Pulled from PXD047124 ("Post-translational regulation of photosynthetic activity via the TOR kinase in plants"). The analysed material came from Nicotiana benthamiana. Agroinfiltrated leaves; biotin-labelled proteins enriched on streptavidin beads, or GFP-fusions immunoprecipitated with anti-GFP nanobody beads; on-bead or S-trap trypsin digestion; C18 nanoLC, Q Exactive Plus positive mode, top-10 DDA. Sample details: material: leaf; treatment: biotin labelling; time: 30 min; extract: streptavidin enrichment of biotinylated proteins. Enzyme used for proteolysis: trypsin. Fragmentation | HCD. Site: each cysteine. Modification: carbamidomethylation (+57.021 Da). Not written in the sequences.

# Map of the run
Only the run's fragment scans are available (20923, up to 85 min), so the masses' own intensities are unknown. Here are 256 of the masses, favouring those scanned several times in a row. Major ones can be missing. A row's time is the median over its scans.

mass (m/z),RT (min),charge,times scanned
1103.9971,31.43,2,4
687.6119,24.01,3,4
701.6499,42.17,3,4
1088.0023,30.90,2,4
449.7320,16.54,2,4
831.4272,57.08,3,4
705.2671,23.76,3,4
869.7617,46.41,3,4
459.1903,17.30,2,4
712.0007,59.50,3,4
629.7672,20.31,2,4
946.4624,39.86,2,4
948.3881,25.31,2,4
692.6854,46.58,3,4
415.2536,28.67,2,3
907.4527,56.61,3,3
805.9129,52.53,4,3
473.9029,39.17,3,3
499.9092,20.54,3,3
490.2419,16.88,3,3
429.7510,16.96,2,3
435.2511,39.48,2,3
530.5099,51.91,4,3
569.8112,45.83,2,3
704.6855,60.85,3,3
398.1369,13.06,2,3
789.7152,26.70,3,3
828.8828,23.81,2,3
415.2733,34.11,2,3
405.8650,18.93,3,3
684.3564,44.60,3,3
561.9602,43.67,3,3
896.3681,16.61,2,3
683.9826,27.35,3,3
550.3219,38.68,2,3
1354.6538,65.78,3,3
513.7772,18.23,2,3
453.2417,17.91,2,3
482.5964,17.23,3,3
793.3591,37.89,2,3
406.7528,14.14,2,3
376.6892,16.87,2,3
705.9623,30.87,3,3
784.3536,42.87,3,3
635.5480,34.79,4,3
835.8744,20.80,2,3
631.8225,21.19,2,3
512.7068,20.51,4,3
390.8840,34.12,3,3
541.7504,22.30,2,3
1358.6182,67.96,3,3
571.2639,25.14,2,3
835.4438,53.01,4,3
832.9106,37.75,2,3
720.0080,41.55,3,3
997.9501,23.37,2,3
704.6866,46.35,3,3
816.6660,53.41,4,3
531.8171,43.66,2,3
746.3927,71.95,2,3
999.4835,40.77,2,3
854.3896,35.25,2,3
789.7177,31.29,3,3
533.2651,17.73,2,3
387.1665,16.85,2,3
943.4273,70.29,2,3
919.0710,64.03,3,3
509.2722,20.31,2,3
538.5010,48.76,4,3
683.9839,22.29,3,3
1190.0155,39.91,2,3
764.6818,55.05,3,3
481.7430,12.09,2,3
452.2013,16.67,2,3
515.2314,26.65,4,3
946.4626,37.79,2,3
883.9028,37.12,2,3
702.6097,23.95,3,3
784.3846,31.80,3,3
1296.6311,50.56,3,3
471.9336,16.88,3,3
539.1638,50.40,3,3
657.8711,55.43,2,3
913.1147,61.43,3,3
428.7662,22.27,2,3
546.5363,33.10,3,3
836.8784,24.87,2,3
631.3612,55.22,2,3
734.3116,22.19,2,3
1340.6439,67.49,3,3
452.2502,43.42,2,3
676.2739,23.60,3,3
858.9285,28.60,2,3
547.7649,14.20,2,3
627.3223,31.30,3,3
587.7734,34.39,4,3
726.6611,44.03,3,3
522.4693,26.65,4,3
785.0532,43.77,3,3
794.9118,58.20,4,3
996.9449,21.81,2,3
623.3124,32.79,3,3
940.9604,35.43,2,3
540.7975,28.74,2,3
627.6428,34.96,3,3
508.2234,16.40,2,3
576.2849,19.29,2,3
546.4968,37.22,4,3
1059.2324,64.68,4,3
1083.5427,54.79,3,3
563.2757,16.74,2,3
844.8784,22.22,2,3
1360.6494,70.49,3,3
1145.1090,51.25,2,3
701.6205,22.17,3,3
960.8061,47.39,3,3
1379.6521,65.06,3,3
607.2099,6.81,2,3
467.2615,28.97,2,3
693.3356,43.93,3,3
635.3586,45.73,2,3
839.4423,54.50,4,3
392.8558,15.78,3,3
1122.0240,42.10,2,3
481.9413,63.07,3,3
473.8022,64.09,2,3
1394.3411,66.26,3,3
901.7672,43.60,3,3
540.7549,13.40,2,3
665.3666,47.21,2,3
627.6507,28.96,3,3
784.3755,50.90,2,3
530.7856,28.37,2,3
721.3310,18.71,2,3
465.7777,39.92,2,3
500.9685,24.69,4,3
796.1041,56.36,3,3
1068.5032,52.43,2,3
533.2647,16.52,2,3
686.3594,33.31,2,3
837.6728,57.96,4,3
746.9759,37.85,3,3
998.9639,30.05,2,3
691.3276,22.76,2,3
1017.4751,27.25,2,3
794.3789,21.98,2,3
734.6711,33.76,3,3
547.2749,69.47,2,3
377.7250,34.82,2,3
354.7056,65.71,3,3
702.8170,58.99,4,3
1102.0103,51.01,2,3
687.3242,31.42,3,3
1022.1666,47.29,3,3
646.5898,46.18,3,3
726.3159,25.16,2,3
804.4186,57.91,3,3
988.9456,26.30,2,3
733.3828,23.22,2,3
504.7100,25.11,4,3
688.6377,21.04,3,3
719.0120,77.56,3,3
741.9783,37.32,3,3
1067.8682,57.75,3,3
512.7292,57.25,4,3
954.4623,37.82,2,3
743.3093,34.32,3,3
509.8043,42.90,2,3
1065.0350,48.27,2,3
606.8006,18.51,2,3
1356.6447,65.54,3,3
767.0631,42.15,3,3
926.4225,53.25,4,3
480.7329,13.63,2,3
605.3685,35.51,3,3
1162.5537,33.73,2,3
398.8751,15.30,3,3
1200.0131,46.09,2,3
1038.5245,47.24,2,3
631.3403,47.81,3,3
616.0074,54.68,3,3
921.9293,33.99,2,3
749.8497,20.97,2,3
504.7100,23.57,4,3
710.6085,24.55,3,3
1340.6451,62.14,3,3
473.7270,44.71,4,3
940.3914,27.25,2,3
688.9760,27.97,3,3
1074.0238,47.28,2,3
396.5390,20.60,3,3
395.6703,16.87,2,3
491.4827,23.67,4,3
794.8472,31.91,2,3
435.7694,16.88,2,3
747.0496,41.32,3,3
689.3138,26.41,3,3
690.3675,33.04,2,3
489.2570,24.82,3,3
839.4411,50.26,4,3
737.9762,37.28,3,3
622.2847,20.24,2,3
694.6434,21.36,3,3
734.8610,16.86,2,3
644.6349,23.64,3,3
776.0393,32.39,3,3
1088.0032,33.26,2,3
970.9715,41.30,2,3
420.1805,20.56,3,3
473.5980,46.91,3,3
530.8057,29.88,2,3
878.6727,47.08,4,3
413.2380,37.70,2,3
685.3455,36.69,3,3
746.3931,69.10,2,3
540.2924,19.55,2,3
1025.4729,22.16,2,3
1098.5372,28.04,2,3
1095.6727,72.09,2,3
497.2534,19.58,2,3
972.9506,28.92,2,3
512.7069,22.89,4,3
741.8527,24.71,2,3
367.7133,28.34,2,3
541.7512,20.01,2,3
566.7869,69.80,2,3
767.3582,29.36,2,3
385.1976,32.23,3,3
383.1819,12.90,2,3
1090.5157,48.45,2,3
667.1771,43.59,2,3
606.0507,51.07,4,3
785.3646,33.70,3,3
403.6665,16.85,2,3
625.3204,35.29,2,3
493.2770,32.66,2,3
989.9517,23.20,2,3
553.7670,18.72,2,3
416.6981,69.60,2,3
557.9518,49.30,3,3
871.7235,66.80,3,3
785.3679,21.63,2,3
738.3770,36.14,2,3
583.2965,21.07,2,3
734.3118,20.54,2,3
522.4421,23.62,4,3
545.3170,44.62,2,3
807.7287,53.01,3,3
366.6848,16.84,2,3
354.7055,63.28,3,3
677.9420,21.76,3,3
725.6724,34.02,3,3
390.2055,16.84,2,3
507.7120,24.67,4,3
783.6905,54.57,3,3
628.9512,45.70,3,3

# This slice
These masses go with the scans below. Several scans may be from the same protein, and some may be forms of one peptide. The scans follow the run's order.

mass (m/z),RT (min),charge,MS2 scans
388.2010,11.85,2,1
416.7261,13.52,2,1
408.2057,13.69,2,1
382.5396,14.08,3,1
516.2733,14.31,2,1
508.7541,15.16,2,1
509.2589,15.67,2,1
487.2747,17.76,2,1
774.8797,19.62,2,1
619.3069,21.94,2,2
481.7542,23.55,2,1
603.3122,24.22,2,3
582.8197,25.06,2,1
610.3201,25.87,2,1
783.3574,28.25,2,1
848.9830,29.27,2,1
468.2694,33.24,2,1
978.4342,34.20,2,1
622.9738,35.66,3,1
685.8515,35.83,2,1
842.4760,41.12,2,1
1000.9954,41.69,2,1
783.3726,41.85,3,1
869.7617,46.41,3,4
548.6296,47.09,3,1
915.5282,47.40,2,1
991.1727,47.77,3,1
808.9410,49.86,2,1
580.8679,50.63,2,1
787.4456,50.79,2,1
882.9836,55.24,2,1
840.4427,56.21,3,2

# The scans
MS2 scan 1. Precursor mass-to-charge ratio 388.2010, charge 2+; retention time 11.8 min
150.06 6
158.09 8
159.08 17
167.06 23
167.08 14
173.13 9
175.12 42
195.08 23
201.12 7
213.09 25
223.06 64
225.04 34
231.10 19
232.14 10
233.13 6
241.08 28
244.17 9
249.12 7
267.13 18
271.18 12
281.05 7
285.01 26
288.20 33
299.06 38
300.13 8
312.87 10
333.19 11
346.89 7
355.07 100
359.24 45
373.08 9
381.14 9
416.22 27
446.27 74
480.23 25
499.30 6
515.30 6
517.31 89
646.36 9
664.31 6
Leading candidate: EEASAIR, 0.99
From: 60S ribosomal protein L4-1-like (LOC104247289, A0A1U7YQQ1, Nicotiana sylvestris)
Fragment ions:
158.09  y1-NH3
175.12  y1
231.10  a2
241.08  b2-H2O
271.18  y2-NH3
288.20  y2
359.24  y3
446.27  y4
499.30  y5-H2O
517.31  y5
646.36  y6

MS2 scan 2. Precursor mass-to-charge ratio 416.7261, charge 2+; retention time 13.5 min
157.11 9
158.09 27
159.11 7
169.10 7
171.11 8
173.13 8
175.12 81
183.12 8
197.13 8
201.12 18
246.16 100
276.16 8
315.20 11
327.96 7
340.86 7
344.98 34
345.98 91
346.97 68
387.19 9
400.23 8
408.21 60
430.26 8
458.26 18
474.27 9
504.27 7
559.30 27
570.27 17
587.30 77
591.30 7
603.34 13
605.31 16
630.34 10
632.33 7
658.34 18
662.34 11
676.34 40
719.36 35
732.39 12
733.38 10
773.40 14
Leading candidate: RAMVEAR, 0.99
From: Remorin (LOC107810092, A0A076L1Z5, Nicotiana tabacum)
Fragment ions:
157.11  y1-H2O
158.09  y1-NH3
175.12  y1
246.16  y2
408.21  parent-NH3++
430.26  a4
458.26  b4
474.27  y4
559.30  a5
570.27  b5-NH3
587.30  b5
605.31  y5
630.34  a6
658.34  b6
676.34  y6

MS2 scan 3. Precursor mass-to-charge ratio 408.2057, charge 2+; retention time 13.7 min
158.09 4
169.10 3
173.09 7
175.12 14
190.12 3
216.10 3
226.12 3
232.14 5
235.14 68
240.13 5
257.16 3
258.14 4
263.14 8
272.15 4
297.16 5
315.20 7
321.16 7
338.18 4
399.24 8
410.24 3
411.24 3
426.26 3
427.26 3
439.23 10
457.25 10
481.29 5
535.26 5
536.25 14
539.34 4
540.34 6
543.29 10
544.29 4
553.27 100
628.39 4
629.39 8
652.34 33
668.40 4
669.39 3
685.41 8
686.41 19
Leading candidate: YVSYAGR, 0.90
From: Uncharacterized protein LOC104239309 (LOC104239309, A0A1U7XRF7, Nicotiana sylvestris)
Fragment ions:
158.09  y1-NH3
175.12  y1
232.14  y2
235.14  a2
263.14  b2
535.26  y5-H2O
536.25  y5-NH3
553.27  y5
652.34  y6

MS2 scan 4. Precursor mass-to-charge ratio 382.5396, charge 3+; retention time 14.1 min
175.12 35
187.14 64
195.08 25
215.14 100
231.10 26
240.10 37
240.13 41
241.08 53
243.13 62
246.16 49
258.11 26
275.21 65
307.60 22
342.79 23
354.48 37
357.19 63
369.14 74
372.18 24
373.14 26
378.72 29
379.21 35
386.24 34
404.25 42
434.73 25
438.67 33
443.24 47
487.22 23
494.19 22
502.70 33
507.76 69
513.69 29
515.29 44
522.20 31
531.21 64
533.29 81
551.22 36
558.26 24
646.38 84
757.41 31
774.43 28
Leading candidate: LEEQLEEKK, 0.99
From: Remorin (LOC107810092, A0A076L1Z5, Nicotiana tabacum)
Fragment ions:
215.14  a2
240.10  int(EQ-H2O)
243.13  b2
258.11  int(EQ)
275.21  y2
372.18  b3
378.72  y6-H2O++
379.21  y6-NH3++
386.24  y3-H2O
404.25  y3
443.24  y7-H2O++
507.76  y8-H2O++
515.29  y4-H2O
533.29  y4
646.38  y5
757.41  y6-NH3
774.43  y6

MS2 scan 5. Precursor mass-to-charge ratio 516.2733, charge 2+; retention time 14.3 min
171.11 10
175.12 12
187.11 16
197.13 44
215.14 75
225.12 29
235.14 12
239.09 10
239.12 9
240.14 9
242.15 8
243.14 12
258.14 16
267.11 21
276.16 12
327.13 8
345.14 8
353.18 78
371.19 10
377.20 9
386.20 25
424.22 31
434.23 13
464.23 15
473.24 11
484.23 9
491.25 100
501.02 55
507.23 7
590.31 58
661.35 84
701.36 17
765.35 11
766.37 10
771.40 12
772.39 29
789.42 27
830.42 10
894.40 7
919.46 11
Leading candidate: ELQAVGGTEK, 0.99
From: Sulfhydryl oxidase (LOC104230639, A0A1U7WPE1, Nicotiana sylvestris)
Fragment ions:
171.11  int(AV)
215.14  a2
225.12  b2-H2O
242.15  int(LQ)
243.14  b2
258.14  y2-H2O
276.16  y2
345.14  int(GGTE)
353.18  b3-H2O
371.19  b3
377.20  y3
386.20  y8-H2O++
424.22  b4-H2O
434.23  y4
473.24  y5-H2O
491.25  y5
590.31  y6
661.35  y7
771.40  y8-H2O
772.39  y8-NH3
789.42  y8

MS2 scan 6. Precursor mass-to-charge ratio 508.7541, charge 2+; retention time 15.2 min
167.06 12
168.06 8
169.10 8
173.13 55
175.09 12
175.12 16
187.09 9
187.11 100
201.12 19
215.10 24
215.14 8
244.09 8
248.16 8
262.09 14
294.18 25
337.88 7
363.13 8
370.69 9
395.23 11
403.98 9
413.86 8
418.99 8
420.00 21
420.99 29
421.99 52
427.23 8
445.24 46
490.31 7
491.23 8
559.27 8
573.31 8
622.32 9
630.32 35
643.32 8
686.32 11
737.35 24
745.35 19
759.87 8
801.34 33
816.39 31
Leading candidate: SLADGPTAER, 0.99
From: a variant or close relative of Protein IQ-DOMAIN 1-like (LOC104237414, A0A1U7XTR3, Nicotiana sylvestris)
Fragment ions:
173.13  a2
175.12  y1
201.12  b2
244.09  int(ADG)
630.32  y6
745.35  y7
816.39  y8

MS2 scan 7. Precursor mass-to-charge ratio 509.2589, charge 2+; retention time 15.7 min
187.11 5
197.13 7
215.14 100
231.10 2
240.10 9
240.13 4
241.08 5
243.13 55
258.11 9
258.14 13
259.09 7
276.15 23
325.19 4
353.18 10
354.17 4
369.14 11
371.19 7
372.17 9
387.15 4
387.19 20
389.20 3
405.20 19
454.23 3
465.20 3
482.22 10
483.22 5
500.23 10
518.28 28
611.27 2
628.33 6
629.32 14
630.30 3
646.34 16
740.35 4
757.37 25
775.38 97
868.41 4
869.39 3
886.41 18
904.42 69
Compared with scan 4, this peptide measures about 128.09 Da lighter. The peaks in common include that scan's b2 and b3. Shifted by that mass: scan 4's y3 to 276.15 (y2 here), y4 to 405.20 (y3 here), y5 to 518.28 (y4 here), y6 to 646.34 (y5 here).
Leading candidate: LEEQLEEK, 0.99
From: Remorin (LOC107810092, A0A076L1Z5, Nicotiana tabacum)
Fragment ions:
215.14  a2
231.10  int(EE-CO)
240.10  int(EQ-H2O)
241.08  int(EE-H2O)
243.13  b2
258.11  int(EQ)
258.14  y2-H2O
259.09  int(EE)
276.15  y2
353.18  int(EQL-H2O)
354.17  b3-H2O
369.14  int(EEQ-H2O)
371.19  int(EQL)
372.17  b3
387.15  int(EEQ)
387.19  y3-H2O
405.20  y3
482.22  b4-H2O
500.23  b4
518.28  y4
628.33  y5-H2O
629.32  y5-NH3
646.34  y5
757.37  y6-H2O
775.38  y6
886.41  y7-H2O
904.42  y7

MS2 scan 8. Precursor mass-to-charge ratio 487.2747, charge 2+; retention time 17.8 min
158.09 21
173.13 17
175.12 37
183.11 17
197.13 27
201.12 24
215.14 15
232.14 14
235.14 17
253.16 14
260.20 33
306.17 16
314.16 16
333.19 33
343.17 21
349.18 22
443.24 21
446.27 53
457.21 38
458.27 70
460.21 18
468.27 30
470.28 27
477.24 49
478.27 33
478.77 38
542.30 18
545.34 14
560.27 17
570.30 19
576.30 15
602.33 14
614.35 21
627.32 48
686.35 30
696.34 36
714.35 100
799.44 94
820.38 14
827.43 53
Leading candidate: RADNIGSLK, 0.99
From: Uncharacterized protein LOC104239698 isoform X1 (LOC104239698, A0A1U7Y0E6, Nicotiana sylvestris)
Fragment ions:
173.13  int(SL-CO)
183.11  int(SL-H2O)
201.12  int(SL)
260.20  y2
314.16  b6++
343.17  b3
457.21  b4
478.27  parent-H2O++
478.77  parent-NH3++
570.30  b5
614.35  y6-NH3
627.32  b6
686.35  a7
696.34  b7-H2O
714.35  b7
799.44  a8
827.43  b8

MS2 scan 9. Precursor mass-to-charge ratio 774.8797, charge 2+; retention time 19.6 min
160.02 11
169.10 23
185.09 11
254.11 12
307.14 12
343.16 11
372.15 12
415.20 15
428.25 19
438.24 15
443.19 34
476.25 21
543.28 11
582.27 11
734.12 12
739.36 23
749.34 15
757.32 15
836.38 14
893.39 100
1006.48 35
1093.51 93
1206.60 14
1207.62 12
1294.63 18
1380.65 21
Leading candidate: APSSLSLGSSADSNQK, 0.99
From: Uncharacterized protein LOC104239698 isoform X1 (LOC104239698, A0A1U7Y0E6, Nicotiana sylvestris)
Fragment ions:
169.10  b2
185.09  int(PS)
343.16  b4
438.24  b5-H2O
476.25  y4
543.28  b6
739.36  y15++
749.34  y7
836.38  y8
893.39  y9
1006.48  y10
1093.51  y11
1206.60  y12
1380.65  y14

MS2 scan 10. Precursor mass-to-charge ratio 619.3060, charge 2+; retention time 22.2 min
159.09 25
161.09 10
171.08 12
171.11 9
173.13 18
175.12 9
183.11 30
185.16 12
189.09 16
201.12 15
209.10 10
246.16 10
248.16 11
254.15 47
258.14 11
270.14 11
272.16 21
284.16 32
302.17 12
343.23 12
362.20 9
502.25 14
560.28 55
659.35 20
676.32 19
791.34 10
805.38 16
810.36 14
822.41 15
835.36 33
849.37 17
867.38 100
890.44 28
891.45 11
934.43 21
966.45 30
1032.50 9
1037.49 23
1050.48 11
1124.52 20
Leading candidate: LSAVGTW(+31.99)ENTK, 0.85
From: Remorin (LOC107810092, A0A076L1Z5, Nicotiana tabacum)
Fragment ions:
159.09  immonium W
171.11  int(AV)
173.13  a2
183.11  b2-H2O
201.12  b2
248.16  y2
254.15  b3-H2O
258.14  int(SAV)
272.16  b3
362.20  y3
810.36  y6
849.37  y7-H2O
867.38  y7
966.45  y8
1037.49  y9
1124.52  y10

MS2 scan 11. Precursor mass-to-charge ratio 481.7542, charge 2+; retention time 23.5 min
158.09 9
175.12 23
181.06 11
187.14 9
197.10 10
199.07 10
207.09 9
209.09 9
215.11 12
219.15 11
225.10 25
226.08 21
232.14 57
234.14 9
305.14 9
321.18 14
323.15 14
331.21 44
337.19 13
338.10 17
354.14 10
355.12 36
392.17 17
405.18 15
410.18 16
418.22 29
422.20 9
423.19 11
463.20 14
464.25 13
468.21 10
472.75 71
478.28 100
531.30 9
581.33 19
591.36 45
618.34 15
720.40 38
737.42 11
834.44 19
Leading candidate: QNELFVGR, 0.99
From: Photosystem II 22 kDa protein, chloroplastic (psbS1, Q2LAH0, Nicotiana benthamiana)
Fragment ions:
158.09  y1-NH3
175.12  y1
215.11  a2
225.10  b2-H2O
226.08  b2-NH3
232.14  y2
331.21  y3
354.14  b3-H2O
355.12  b3-NH3
468.21  b4-NH3
472.75  parent-H2O++
478.28  y4
591.36  y5
720.40  y6
834.44  y7

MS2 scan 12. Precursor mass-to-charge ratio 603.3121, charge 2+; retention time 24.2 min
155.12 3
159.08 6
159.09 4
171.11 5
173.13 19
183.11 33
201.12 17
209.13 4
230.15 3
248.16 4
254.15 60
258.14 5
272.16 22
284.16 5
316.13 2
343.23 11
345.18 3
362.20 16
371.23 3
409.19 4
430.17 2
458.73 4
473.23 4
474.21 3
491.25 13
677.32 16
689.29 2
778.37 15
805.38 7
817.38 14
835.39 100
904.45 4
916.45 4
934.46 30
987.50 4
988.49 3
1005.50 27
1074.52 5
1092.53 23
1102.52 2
Compared with scan 10, the neutral mass is about 31.99 Da lighter. Shared peaks include that scan's b2, b3, y2 and y3. Shifted by that mass: scan 10's y6 to 778.37, y7 to 835.39, y8 to 934.46, y9 to 1005.50, y10 to 1092.53.
Leading candidate: LSAVGTWENTK, 0.99
From: Remorin (LOC107810092, A0A076L1Z5, Nicotiana tabacum)
Fragment ions:
159.08  int(SA)
159.09  immonium W
171.11  int(AV)
173.13  a2
183.11  b2-H2O
201.12  b2
230.15  y2-H2O
248.16  y2
254.15  b3-H2O
258.14  int(SAV)
272.16  b3
316.13  int(WE)
343.23  a4
345.18  y3-NH3
362.20  y3
371.23  b4
409.19  y7-H2O++
430.17  int(WEN)
458.73  y8-H2O++
473.23  y4-H2O
491.25  y4
677.32  y5
778.37  y6
817.38  y7-H2O
835.39  y7
916.45  y8-H2O
934.46  y8
987.50  y9-H2O
1005.50  y9
1074.52  y10-H2O
1092.53  y10

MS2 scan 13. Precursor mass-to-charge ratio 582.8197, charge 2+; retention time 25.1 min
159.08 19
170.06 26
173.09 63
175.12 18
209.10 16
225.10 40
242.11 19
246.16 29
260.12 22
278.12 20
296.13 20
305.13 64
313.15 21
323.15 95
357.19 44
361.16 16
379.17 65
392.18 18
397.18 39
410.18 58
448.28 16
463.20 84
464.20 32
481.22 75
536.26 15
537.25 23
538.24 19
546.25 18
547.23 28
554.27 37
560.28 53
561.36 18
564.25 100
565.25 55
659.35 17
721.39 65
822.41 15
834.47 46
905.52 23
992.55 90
Leading candidate: TASALCLTTVK, 0.99
From: 60S ribosomal protein L7a (LOC104222388, A0A1U7VZX4, Nicotiana sylvestris)
Fragment ions:
173.09  b2
242.11  b3-H2O
260.12  b3
313.15  b4-H2O
448.28  y4
561.36  y5
721.39  y6
834.47  y7
905.52  y8
992.55  y9

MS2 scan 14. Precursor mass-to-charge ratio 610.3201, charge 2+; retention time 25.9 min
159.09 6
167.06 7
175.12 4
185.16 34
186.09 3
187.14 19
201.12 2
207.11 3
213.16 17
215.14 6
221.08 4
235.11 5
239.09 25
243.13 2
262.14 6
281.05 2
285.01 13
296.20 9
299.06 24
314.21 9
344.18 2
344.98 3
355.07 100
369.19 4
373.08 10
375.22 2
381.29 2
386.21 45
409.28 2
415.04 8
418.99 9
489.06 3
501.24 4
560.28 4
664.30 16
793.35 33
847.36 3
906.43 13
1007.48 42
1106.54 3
Leading candidate: IVTIEYDPNR, 0.99
From: Large ribosomal subunit protein uL2cz/uL2cy (rpl2-A, Q3C1N6, Nicotiana sylvestris)
Fragment ions:
175.12  y1
185.16  a2
187.14  int(TI-CO)
201.12  int(VT)
213.16  b2
215.14  int(TI)
243.13  int(IE)
296.20  b3-H2O
314.21  b3
344.18  int(TIE)
369.19  y3-NH3
386.21  y3
409.28  b4-H2O
501.24  y4
664.30  y5
793.35  y6
906.43  y7
1007.48  y8
1106.54  y9

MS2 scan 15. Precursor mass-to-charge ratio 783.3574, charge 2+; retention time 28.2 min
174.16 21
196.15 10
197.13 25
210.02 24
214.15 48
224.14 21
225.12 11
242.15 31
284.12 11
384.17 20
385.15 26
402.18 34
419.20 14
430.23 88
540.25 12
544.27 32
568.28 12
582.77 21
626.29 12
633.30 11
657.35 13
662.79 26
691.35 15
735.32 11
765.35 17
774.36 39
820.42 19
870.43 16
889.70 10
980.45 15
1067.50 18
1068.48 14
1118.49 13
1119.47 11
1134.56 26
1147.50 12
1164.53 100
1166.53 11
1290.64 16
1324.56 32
Leading candidate: QLCPSCYLNPGEK, 0.99
From: Sulfhydryl oxidase (LOC104230639, A0A1U7WPE1, Nicotiana sylvestris)
Fragment ions:
214.15  a2
224.14  b2-H2O
225.12  b2-NH3
242.15  b2
284.12  int(PGE)
384.17  b3-H2O
385.15  b3-NH3
402.18  b3
430.23  y4
544.27  y5
582.77  y10++
657.35  y6
662.79  y11++
735.32  int(PSCYLN)
774.36  parent-H2O++
820.42  y7
980.45  y8
1118.49  b9-H2O
1119.47  b9-NH3
1147.50  y10-NH3
1164.53  y10
1324.56  y11

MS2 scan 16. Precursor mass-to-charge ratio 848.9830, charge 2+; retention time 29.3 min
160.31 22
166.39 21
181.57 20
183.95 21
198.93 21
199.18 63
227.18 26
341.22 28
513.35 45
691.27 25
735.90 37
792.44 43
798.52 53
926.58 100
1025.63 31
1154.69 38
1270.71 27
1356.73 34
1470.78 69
Leading candidate: IINSDEVQSVVRPIK, 0.99
From: 60S ribosomal protein L4-1-like (LOC104247289, A0A1U7YQQ1, Nicotiana sylvestris)
Fragment ions:
199.18  a2
227.18  b2
341.22  b3
513.35  y4
735.90  y13++
792.44  y14++
798.52  y7
926.58  y8
1025.63  y9
1154.69  y10
1356.73  y12
1470.78  y13

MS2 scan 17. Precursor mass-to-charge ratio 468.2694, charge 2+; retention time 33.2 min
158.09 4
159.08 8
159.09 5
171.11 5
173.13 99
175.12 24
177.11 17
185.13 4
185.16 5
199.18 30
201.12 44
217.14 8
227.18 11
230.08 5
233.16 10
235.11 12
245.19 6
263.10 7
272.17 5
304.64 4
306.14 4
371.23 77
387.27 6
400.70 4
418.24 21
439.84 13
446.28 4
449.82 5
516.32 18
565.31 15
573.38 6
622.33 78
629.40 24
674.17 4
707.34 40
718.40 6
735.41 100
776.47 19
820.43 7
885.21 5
Leading candidate: SILGFGVSR, 0.99
From: Probable cyclic nucleotide-gated ion channel 5 (LOC104235224, A0A1U7XJW8, Nicotiana sylvestris)
Fragment ions:
158.09  y1-NH3
171.11  int(LG)
173.13  a2
175.12  y1
199.18  int(IL-CO)
201.12  b2
227.18  int(IL)
371.23  b4
418.24  y4
565.31  y5
622.33  y6
735.41  y7

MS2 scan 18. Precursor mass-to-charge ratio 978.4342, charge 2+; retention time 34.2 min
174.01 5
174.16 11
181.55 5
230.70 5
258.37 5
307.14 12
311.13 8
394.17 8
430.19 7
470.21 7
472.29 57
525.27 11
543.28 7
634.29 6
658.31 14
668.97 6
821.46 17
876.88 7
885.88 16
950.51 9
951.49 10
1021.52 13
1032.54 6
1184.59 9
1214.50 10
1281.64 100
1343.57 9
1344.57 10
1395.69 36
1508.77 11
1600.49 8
Leading candidate: unassigned
Some peaks fit a peptide that may have been co-isolated: TGTSTLNPYAESYVPISR [z=2] - y4 472.29, y7 821.46, y10 1184.59, y11 1281.64, y12 1395.69, y13 1508.77

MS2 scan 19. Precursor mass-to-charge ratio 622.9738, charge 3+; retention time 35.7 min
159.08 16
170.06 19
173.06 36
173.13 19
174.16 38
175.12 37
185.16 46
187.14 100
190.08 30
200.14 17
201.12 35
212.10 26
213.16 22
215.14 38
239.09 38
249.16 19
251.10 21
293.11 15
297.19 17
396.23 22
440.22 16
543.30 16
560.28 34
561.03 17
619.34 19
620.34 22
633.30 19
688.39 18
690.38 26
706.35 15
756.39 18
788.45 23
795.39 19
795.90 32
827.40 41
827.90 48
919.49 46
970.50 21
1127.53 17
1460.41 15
Leading candidate: unidentified

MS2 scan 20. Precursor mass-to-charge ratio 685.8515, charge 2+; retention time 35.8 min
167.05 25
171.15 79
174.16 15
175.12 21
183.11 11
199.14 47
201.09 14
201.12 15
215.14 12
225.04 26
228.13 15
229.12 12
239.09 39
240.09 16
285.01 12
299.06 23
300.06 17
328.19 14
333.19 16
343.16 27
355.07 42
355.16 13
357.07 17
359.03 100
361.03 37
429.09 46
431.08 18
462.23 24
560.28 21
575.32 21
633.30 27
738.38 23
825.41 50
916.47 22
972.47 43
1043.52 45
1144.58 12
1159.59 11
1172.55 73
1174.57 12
Leading candidate: VVEAFSYLETGR, 0.99
From: 2-methylene-furan-3-one reductase (LOC107761424, A0A1S3X5Z4, Nicotiana tabacum)
Fragment ions:
171.15  a2
175.12  y1
199.14  b2
201.09  int(EA)
201.12  int(VE-CO)
229.12  int(VE)
328.19  b3
333.19  y3
462.23  y4
575.32  y5
738.38  y6
825.41  y7
972.47  y8
1043.52  y9
1172.55  y10

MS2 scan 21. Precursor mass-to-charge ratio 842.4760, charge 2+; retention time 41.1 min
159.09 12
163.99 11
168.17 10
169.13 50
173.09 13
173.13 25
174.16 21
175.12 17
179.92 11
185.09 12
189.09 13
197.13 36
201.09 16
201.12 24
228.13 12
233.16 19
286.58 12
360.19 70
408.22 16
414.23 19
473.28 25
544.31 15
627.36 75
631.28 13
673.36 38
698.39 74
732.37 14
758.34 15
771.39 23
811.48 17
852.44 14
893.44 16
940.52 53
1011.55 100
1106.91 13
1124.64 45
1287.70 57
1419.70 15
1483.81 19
Leading candidate: TVPVYIAEIAPQNLR, 0.99
From: Sugar transporter ERD6-like 4 (LOC104238630, A0A1U7XH02, Nicotiana sylvestris)
Fragment ions:
169.13  int(VP-CO)
173.09  int(AE-CO)
173.13  a2
175.12  y1
197.13  int(VP)
201.09  int(AE)
201.12  b2
228.13  int(NL)
360.19  int(PVY)
473.28  int(PVYI)
544.31  int(PVYIA)
627.36  y5
673.36  int(PVYIAE)
698.39  y6
811.48  y7
940.52  y8
1011.55  y9
1124.64  y10
1287.70  y11
1483.81  y13

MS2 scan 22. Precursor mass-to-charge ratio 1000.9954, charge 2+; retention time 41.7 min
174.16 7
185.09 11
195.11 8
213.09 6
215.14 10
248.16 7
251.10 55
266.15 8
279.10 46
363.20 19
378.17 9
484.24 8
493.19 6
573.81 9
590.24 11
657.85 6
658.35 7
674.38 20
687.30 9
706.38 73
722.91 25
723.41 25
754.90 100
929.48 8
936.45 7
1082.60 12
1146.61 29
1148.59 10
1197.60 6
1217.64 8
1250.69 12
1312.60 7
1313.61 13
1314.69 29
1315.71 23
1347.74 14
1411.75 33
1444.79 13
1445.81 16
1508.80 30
Leading candidate: DYVDPPPAPLLDM(+15.99)AELTK, 0.99
From: Aquaporin PIP2-7-like (LOC104248967, A0A1U7YHP9, Nicotiana sylvestris)
Fragment ions:
185.09  int(DP-CO)
195.11  int(PP)
213.09  int(DP)
215.14  int(LT)
248.16  y2
251.10  a2
266.15  int(PPA)
279.10  b2
363.20  int(PPPA)
378.17  b3
493.19  b4
573.81  y10++
590.24  b5
657.85  y12++
658.35  y12++ isotope
674.38  y13-CH4SO++
687.30  b6
706.38  y13++
722.91  y14-CH4SO++
723.41  y14-CH4SO++ isotope
754.90  y14++
1146.61  y10
1217.64  y11
1250.69  y12-CH4SO
1314.69  y12
1347.74  y13-CH4SO
1411.75  y13
1444.79  y14-CH4SO
1445.81  y14-CH4SO isotope
1508.80  y14

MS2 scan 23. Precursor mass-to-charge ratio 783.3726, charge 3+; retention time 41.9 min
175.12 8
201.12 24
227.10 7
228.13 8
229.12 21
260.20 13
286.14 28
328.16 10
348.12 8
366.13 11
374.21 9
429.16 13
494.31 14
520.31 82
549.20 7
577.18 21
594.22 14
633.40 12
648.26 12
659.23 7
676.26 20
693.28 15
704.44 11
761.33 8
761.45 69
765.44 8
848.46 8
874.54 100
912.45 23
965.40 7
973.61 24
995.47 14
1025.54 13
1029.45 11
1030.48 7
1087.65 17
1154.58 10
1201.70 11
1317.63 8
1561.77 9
Leading candidate: VEGAPEDSPFYELGDVM(+15.99)PHLK isolated at M+2, 0.99
From: Uncharacterized protein LOC104239698 isoform X1 (LOC104239698, A0A1U7Y0E6, Nicotiana sylvestris)
Fragment ions:
201.12  a2
229.12  b2
260.20  y2
286.14  b3
429.16  int(PEDS)
494.31  y4
848.46  y8-CH4SO
912.45  y8
995.47  y17++
1025.54  y9
1029.45  b10
1154.58  y10
1317.63  y11
1561.77  y13

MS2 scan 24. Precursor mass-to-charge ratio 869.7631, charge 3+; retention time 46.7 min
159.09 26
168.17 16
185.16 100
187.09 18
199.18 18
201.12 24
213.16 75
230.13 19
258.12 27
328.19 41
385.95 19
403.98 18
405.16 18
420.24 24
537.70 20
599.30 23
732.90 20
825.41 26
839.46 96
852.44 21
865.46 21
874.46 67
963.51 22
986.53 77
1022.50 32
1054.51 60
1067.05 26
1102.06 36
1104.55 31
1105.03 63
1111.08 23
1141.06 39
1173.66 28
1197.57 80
Leading candidate: VLDATDDEPWGPHGTALAEIAQATK isolated at M+1, 0.90
From: Clathrin interactor EPSIN 1-like isoform X1 (LOC104231032, A0A1U7WY67, Nicotiana sylvestris)
Fragment ions:
159.09  immonium W
185.16  a2
213.16  b2
328.19  b3
732.90  y15++
865.46  y17-H2O++
874.46  y17++
1104.55  y21++
1173.66  y12
1197.57  y23++

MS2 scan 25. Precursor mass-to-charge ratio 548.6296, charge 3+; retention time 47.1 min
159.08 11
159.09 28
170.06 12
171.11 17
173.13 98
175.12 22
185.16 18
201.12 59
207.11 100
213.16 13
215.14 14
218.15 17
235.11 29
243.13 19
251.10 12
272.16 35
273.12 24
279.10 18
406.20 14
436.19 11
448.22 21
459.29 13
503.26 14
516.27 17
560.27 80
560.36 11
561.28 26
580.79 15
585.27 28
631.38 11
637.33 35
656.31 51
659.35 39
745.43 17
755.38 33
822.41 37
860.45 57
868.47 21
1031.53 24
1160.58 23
Leading candidate: SLAVIEYLVAHGSER, 0.75 or GLTVLEYLVAHGSER, 0.20
The evidence is split between these peptides.
From: Clathrin interactor EPSIN 1-like isoform X1 (LOC104231032, A0A1U7WY67, Nicotiana sylvestris), if the peptide is right
Fragment ions under the best match:
171.11  int(AV)
173.13  a2
175.12  y1
185.16  int(VI-CO)
201.12  b2
213.16  int(VI)
215.14  int(IE-CO)
243.13  int(IE)
272.16  b3
406.20  int(IEY)
448.22  y4
516.27  y9++
580.79  y10++
585.27  y5
637.33  y11++
656.31  y6
755.38  y7
868.47  y8
1031.53  y9
1160.58  y10

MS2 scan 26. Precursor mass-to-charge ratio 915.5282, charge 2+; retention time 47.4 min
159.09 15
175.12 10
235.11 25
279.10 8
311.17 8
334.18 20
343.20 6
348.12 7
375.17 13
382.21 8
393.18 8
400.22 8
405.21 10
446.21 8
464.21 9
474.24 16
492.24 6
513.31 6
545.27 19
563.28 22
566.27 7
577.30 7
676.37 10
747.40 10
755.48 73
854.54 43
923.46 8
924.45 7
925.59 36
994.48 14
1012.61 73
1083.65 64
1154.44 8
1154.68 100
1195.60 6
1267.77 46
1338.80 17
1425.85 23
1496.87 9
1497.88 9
Leading candidate: YAVASAIAASAVPSLVLAR, 0.99
From: 60S ribosomal protein L4-1-like (LOC104247289, A0A1U7YQQ1, Nicotiana sylvestris)
Fragment ions:
175.12  y1
235.11  b2
334.18  b3
343.20  int(ASAI)
405.21  b4
474.24  b5-H2O
492.24  b5
545.27  b6-H2O
563.28  b6
676.37  b7
747.40  b8
755.48  y7
854.54  y8
925.59  y9
1012.61  y10
1083.65  y11
1154.68  y12
1267.77  y13
1338.80  y14
1425.85  y15
1496.87  y16
1497.88  y16 isotope

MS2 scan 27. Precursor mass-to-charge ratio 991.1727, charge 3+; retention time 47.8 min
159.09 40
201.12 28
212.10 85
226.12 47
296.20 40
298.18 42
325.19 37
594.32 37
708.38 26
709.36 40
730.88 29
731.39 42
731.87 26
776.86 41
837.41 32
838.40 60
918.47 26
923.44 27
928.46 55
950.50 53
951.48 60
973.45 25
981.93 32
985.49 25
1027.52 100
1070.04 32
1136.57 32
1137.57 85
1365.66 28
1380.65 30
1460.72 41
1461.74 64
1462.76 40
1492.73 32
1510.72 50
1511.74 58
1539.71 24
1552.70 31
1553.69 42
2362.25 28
Leading candidate: VTLYQDAHVPEGSLPNLWLENGVQYK isolated at M+1, 0.35 or VTLYQDAHVPEGSLPNLWLEN(+0.98)GVQYK, 0.30 or VTLYQDAHVPEGSLPN(+0.98)LWLENGVQYK, 0.25
A deamidated peptide is hard to tell from a heavier isotope of the unmodified one.
From: Phospholipase D (NbPLD_beta, A0A0M4UPT2, Nicotiana benthamiana)
Fragment ions under the best match:
159.09  immonium W
201.12  b2
296.20  b3-H2O
298.18  int(SLP)
325.19  int(LPN)
594.32  y5
708.38  y6
730.88  y12++
731.39  y12++ isotope
837.41  y7
838.40  y7 isotope
928.46  b8
950.50  y8
1027.52  b9
1136.57  y9
1137.57  y9 isotope
1380.65  b13-NH3
1460.72  y12
1461.74  y12 isotope
1492.73  b14-H2O
1510.72  b14

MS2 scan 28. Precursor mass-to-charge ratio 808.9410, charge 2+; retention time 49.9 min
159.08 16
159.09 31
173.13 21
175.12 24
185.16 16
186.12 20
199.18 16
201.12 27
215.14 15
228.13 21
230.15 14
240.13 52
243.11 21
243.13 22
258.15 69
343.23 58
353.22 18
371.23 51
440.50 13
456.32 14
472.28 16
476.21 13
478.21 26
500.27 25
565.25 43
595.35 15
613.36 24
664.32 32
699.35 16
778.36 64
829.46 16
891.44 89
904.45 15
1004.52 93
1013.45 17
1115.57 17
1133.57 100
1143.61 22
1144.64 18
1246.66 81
Leading candidate: LSGLLELLNVSSDEK, 0.99
From: Serine/threonine-protein phosphatase 6 regulatory subunit 3-like isoform X3 (LOC104241786, A0A1U7XVT9, Nicotiana sylvestris)
Fragment ions:
173.13  a2
201.12  b2
215.14  int(LE-CO)
228.13  int(LN)
230.15  a3
240.13  b3-H2O
243.13  int(LE)
258.15  b3
343.23  a4
353.22  b4-H2O
371.23  b4
478.21  y4
565.25  y5
595.35  b6-H2O
613.36  b6
664.32  y6
778.36  y7
891.44  y8
1004.52  y9
1115.57  y10-H2O
1133.57  y10
1246.66  y11

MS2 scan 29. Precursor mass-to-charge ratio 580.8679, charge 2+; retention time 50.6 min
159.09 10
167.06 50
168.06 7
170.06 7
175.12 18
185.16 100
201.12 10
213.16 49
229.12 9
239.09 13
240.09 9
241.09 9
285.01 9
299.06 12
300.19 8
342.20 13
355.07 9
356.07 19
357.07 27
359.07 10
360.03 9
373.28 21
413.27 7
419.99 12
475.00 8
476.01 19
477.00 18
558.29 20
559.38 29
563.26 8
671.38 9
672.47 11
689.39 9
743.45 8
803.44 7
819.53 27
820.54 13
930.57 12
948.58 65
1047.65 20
Leading candidate: IVEFISVLLK, 0.99
From: Serine/threonine-protein phosphatase 6 regulatory subunit 3-like isoform X3 (LOC104241786, A0A1U7XVT9, Nicotiana sylvestris)
Fragment ions:
185.16  a2
201.12  int(IS)
213.16  b2
229.12  int(VE)
300.19  int(ISV)
342.20  b3
373.28  y3
413.27  int(ISVL)
559.38  y5
671.38  b6-H2O
689.39  b6
930.57  y8-H2O
948.58  y8
1047.65  y9

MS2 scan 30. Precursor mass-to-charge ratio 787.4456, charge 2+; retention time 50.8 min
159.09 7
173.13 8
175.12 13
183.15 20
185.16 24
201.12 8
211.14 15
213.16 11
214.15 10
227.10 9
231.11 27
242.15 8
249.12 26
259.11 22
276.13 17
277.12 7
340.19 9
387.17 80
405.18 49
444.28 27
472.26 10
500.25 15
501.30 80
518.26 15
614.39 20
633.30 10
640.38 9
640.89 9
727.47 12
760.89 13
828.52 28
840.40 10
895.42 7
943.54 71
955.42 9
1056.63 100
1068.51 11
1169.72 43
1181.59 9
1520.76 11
Leading candidate: EFQIIDTLIGPSLK, 0.99
From: Small ribosomal subunit protein uS5 (LOC104243561, A0A1U7Y544, Nicotiana sylvestris)
Fragment ions:
173.13  int(SL-CO)
201.12  int(SL)
214.15  int(QI-CO)
242.15  int(QI)
249.12  a2
259.11  b2-H2O
276.13  int(FQ)
277.12  b2
387.17  b3-H2O
405.18  b3
444.28  y4
500.25  b4-H2O
501.30  y5
518.26  b4
614.39  y6
640.38  y12-H2O++
727.47  y7
828.52  y8
943.54  y9
1056.63  y10
1169.72  y11

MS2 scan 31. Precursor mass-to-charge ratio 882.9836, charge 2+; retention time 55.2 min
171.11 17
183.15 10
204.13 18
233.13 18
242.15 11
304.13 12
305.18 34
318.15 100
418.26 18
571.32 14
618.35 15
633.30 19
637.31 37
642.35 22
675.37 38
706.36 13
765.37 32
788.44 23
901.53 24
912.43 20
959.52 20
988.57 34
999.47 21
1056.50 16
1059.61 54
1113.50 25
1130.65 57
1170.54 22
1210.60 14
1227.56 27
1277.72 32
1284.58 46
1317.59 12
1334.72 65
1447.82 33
Leading candidate: VAM(+15.99)IGFAASLLGEAITGK, 0.99
From: Photosystem II 22 kDa protein, chloroplastic (psbS1, Q2LAH0, Nicotiana benthamiana)
Fragment ions:
171.11  b2
204.13  y2
305.18  y3
318.15  b3
418.26  y4
571.32  b6-CH4SO
618.35  y6
675.37  y7
706.36  b7
788.44  y8
901.53  y9
988.57  y10
1059.61  y11
1130.65  y12
1277.72  y13
1334.72  y14
1447.82  y15
Apparently also in the isolation window: FSSCGGGGGSFGAGGGFGSR [z=2] - y7 637.31, y9 765.37, y10 912.43, y13 1113.50, y16 1284.58

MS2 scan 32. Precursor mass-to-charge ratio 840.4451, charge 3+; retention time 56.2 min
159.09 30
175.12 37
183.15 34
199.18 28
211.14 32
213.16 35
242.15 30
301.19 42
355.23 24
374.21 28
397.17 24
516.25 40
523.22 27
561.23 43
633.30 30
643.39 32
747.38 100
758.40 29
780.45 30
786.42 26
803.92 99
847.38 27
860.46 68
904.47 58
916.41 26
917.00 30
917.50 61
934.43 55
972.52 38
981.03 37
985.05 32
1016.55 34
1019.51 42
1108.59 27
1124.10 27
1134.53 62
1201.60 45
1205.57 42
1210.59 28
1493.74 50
Leading candidate: GSQNGIQLLLGAEQEAQHIVNAAR isolated at M+2, 0.80 or GSQN(+0.98)GIQLLLGAEQEAQHIVNAAR isolated at M+1, 0.10
A deamidated peptide is hard to tell from a heavier isotope of the unmodified one.
From: V-type proton ATPase subunit G 2 (VATG2, O82703, Nicotiana tabacum)
Fragment ions under the best match:
175.12  y1
242.15  int(LGA)
355.23  int(IQL)
643.39  y6
747.38  y14++
780.45  y7
803.92  y15++
860.46  y16++
917.00  y17++
972.52  y18-NH3++
981.03  y18++
1108.59  y10
1493.74  y14

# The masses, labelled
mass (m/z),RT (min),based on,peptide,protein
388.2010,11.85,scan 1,EEASAIR,60S ribosomal protein L4-1-like (A0A1U7YQQ1)
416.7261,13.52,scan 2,RAMVEAR,Remorin (A0A076L1Z5)
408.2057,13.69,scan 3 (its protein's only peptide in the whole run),YVSYAGR,Uncharacterized protein LOC104239309 (A0A1U7XRF7) (rests on one peptide)
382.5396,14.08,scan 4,LEEQLEEKK,Remorin (A0A076L1Z5)
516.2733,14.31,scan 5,ELQAVGGTEK,Sulfhydryl oxidase (A0A1U7WPE1)
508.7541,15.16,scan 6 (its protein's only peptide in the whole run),SLADGPTAER,a variant or close relative of Protein IQ-DOMAIN 1-like (A0A1U7XTR3) (rests on one peptide)
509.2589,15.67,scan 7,LEEQLEEK,Remorin (A0A076L1Z5)
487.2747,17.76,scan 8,RADNIGSLK,Uncharacterized protein LOC104239698 isoform X1 (A0A1U7Y0E6)
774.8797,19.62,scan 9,APSSLSLGSSADSNQK,Uncharacterized protein LOC104239698 isoform X1 (A0A1U7Y0E6)
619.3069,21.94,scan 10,LSAVGTW(+31.99)ENTK,Remorin (A0A076L1Z5)
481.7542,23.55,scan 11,QNELFVGR,psbS1
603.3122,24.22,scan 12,LSAVGTWENTK,Remorin (A0A076L1Z5)
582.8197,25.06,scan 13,TASALCLTTVK,60S ribosomal protein L7a (A0A1U7VZX4)
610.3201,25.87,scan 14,IVTIEYDPNR,rpl2-A
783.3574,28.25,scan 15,QLCPSCYLNPGEK,Sulfhydryl oxidase (A0A1U7WPE1)
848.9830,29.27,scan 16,IINSDEVQSVVRPIK,60S ribosomal protein L4-1-like (A0A1U7YQQ1)
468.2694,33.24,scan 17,SILGFGVSR,Probable cyclic nucleotide-gated ion channel 5 (A0A1U7XJW8)
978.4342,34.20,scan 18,unassigned,-
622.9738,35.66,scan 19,unassigned,-
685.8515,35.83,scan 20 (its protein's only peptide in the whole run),VVEAFSYLETGR,2-methylene-furan-3-one reductase (A0A1S3X5Z4) (rests on one peptide)
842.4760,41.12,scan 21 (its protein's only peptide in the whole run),TVPVYIAEIAPQNLR,Sugar transporter ERD6-like 4 (A0A1U7XH02) (rests on one peptide)
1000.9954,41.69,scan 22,DYVDPPPAPLLDM(+15.99)AELTK,Aquaporin PIP2-7-like (A0A1U7YHP9)
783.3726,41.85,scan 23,VEGAPEDSPFYELGDVM(+15.99)PHLK isolated at M+2,Uncharacterized protein LOC104239698 isoform X1 (A0A1U7Y0E6)
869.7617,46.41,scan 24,VLDATDDEPWGPHGTALAEIAQATK isolated at M+1,Clathrin interactor EPSIN 1-like isoform X1 (A0A1U7WY67)
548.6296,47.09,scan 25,SLAVIEYLVAHGSER (uncertain),"Clathrin interactor EPSIN 1-like isoform X1 (A0A1U7WY67), if the peptide is right"
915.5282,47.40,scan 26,YAVASAIAASAVPSLVLAR,60S ribosomal protein L4-1-like (A0A1U7YQQ1)
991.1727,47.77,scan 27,VTLYQDAHVPEGSLPNLWLENGVQYK isolated at M+1 (uncertain),Phospholipase D (A0A0M4UPT2)
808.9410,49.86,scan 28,LSGLLELLNVSSDEK,Serine/threonine-protein phosphatase 6 regulatory subunit 3-like isoform X3 (A0A1U7XVT9)
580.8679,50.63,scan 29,IVEFISVLLK,Serine/threonine-protein phosphatase 6 regulatory subunit 3-like isoform X3 (A0A1U7XVT9)
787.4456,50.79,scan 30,EFQIIDTLIGPSLK,Small ribosomal subunit protein uS5 (A0A1U7Y544)
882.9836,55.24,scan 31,VAM(+15.99)IGFAASLLGEAITGK,psbS1
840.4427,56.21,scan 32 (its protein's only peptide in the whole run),GSQNGIQLLLGAEQEAQHIVNAAR isolated at M+2 (uncertain),VATG2 (rests on one peptide)

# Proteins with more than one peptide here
- Scans 1, 16 and 26: 3 peptides of 60S ribosomal protein L4-1-like (LOC104247289, A0A1U7YQQ1, Nicotiana sylvestris). These scans cover residues 126-144, 297-311 and 369-375 of its 405 residues.
- Scans 2, 4, 7, 10 and 12: 4 peptides of Remorin (LOC107810092, A0A076L1Z5, Nicotiana tabacum). These scans cover residues 86-96, 107-115 and 137-143 of its 174 residues.
- Scans 5 and 15: 2 peptides of Sulfhydryl oxidase (LOC104230639, A0A1U7WPE1, Nicotiana sylvestris). These scans cover residues 410-422 and 456-465 of its 520 residues.
- Scans 8, 9 and 23: 3 peptides of Uncharacterized protein LOC104239698 isoform X1 (LOC104239698, A0A1U7Y0E6, Nicotiana sylvestris). These scans cover residues 65-80, 456-464 and 575-595 of its 1566 residues.
- Scans 11 and 31: 2 peptides of Photosystem II 22 kDa protein, chloroplastic (psbS1, Q2LAH0, Nicotiana benthamiana). These scans cover residues 99-124 of its 277 residues.
- Scans 28 and 29: 2 peptides of Serine/threonine-protein phosphatase 6 regulatory subunit 3-like isoform X3 (LOC104241786, A0A1U7XVT9, Nicotiana sylvestris). These scans cover residues 304-318 and 338-347 of its 853 residues.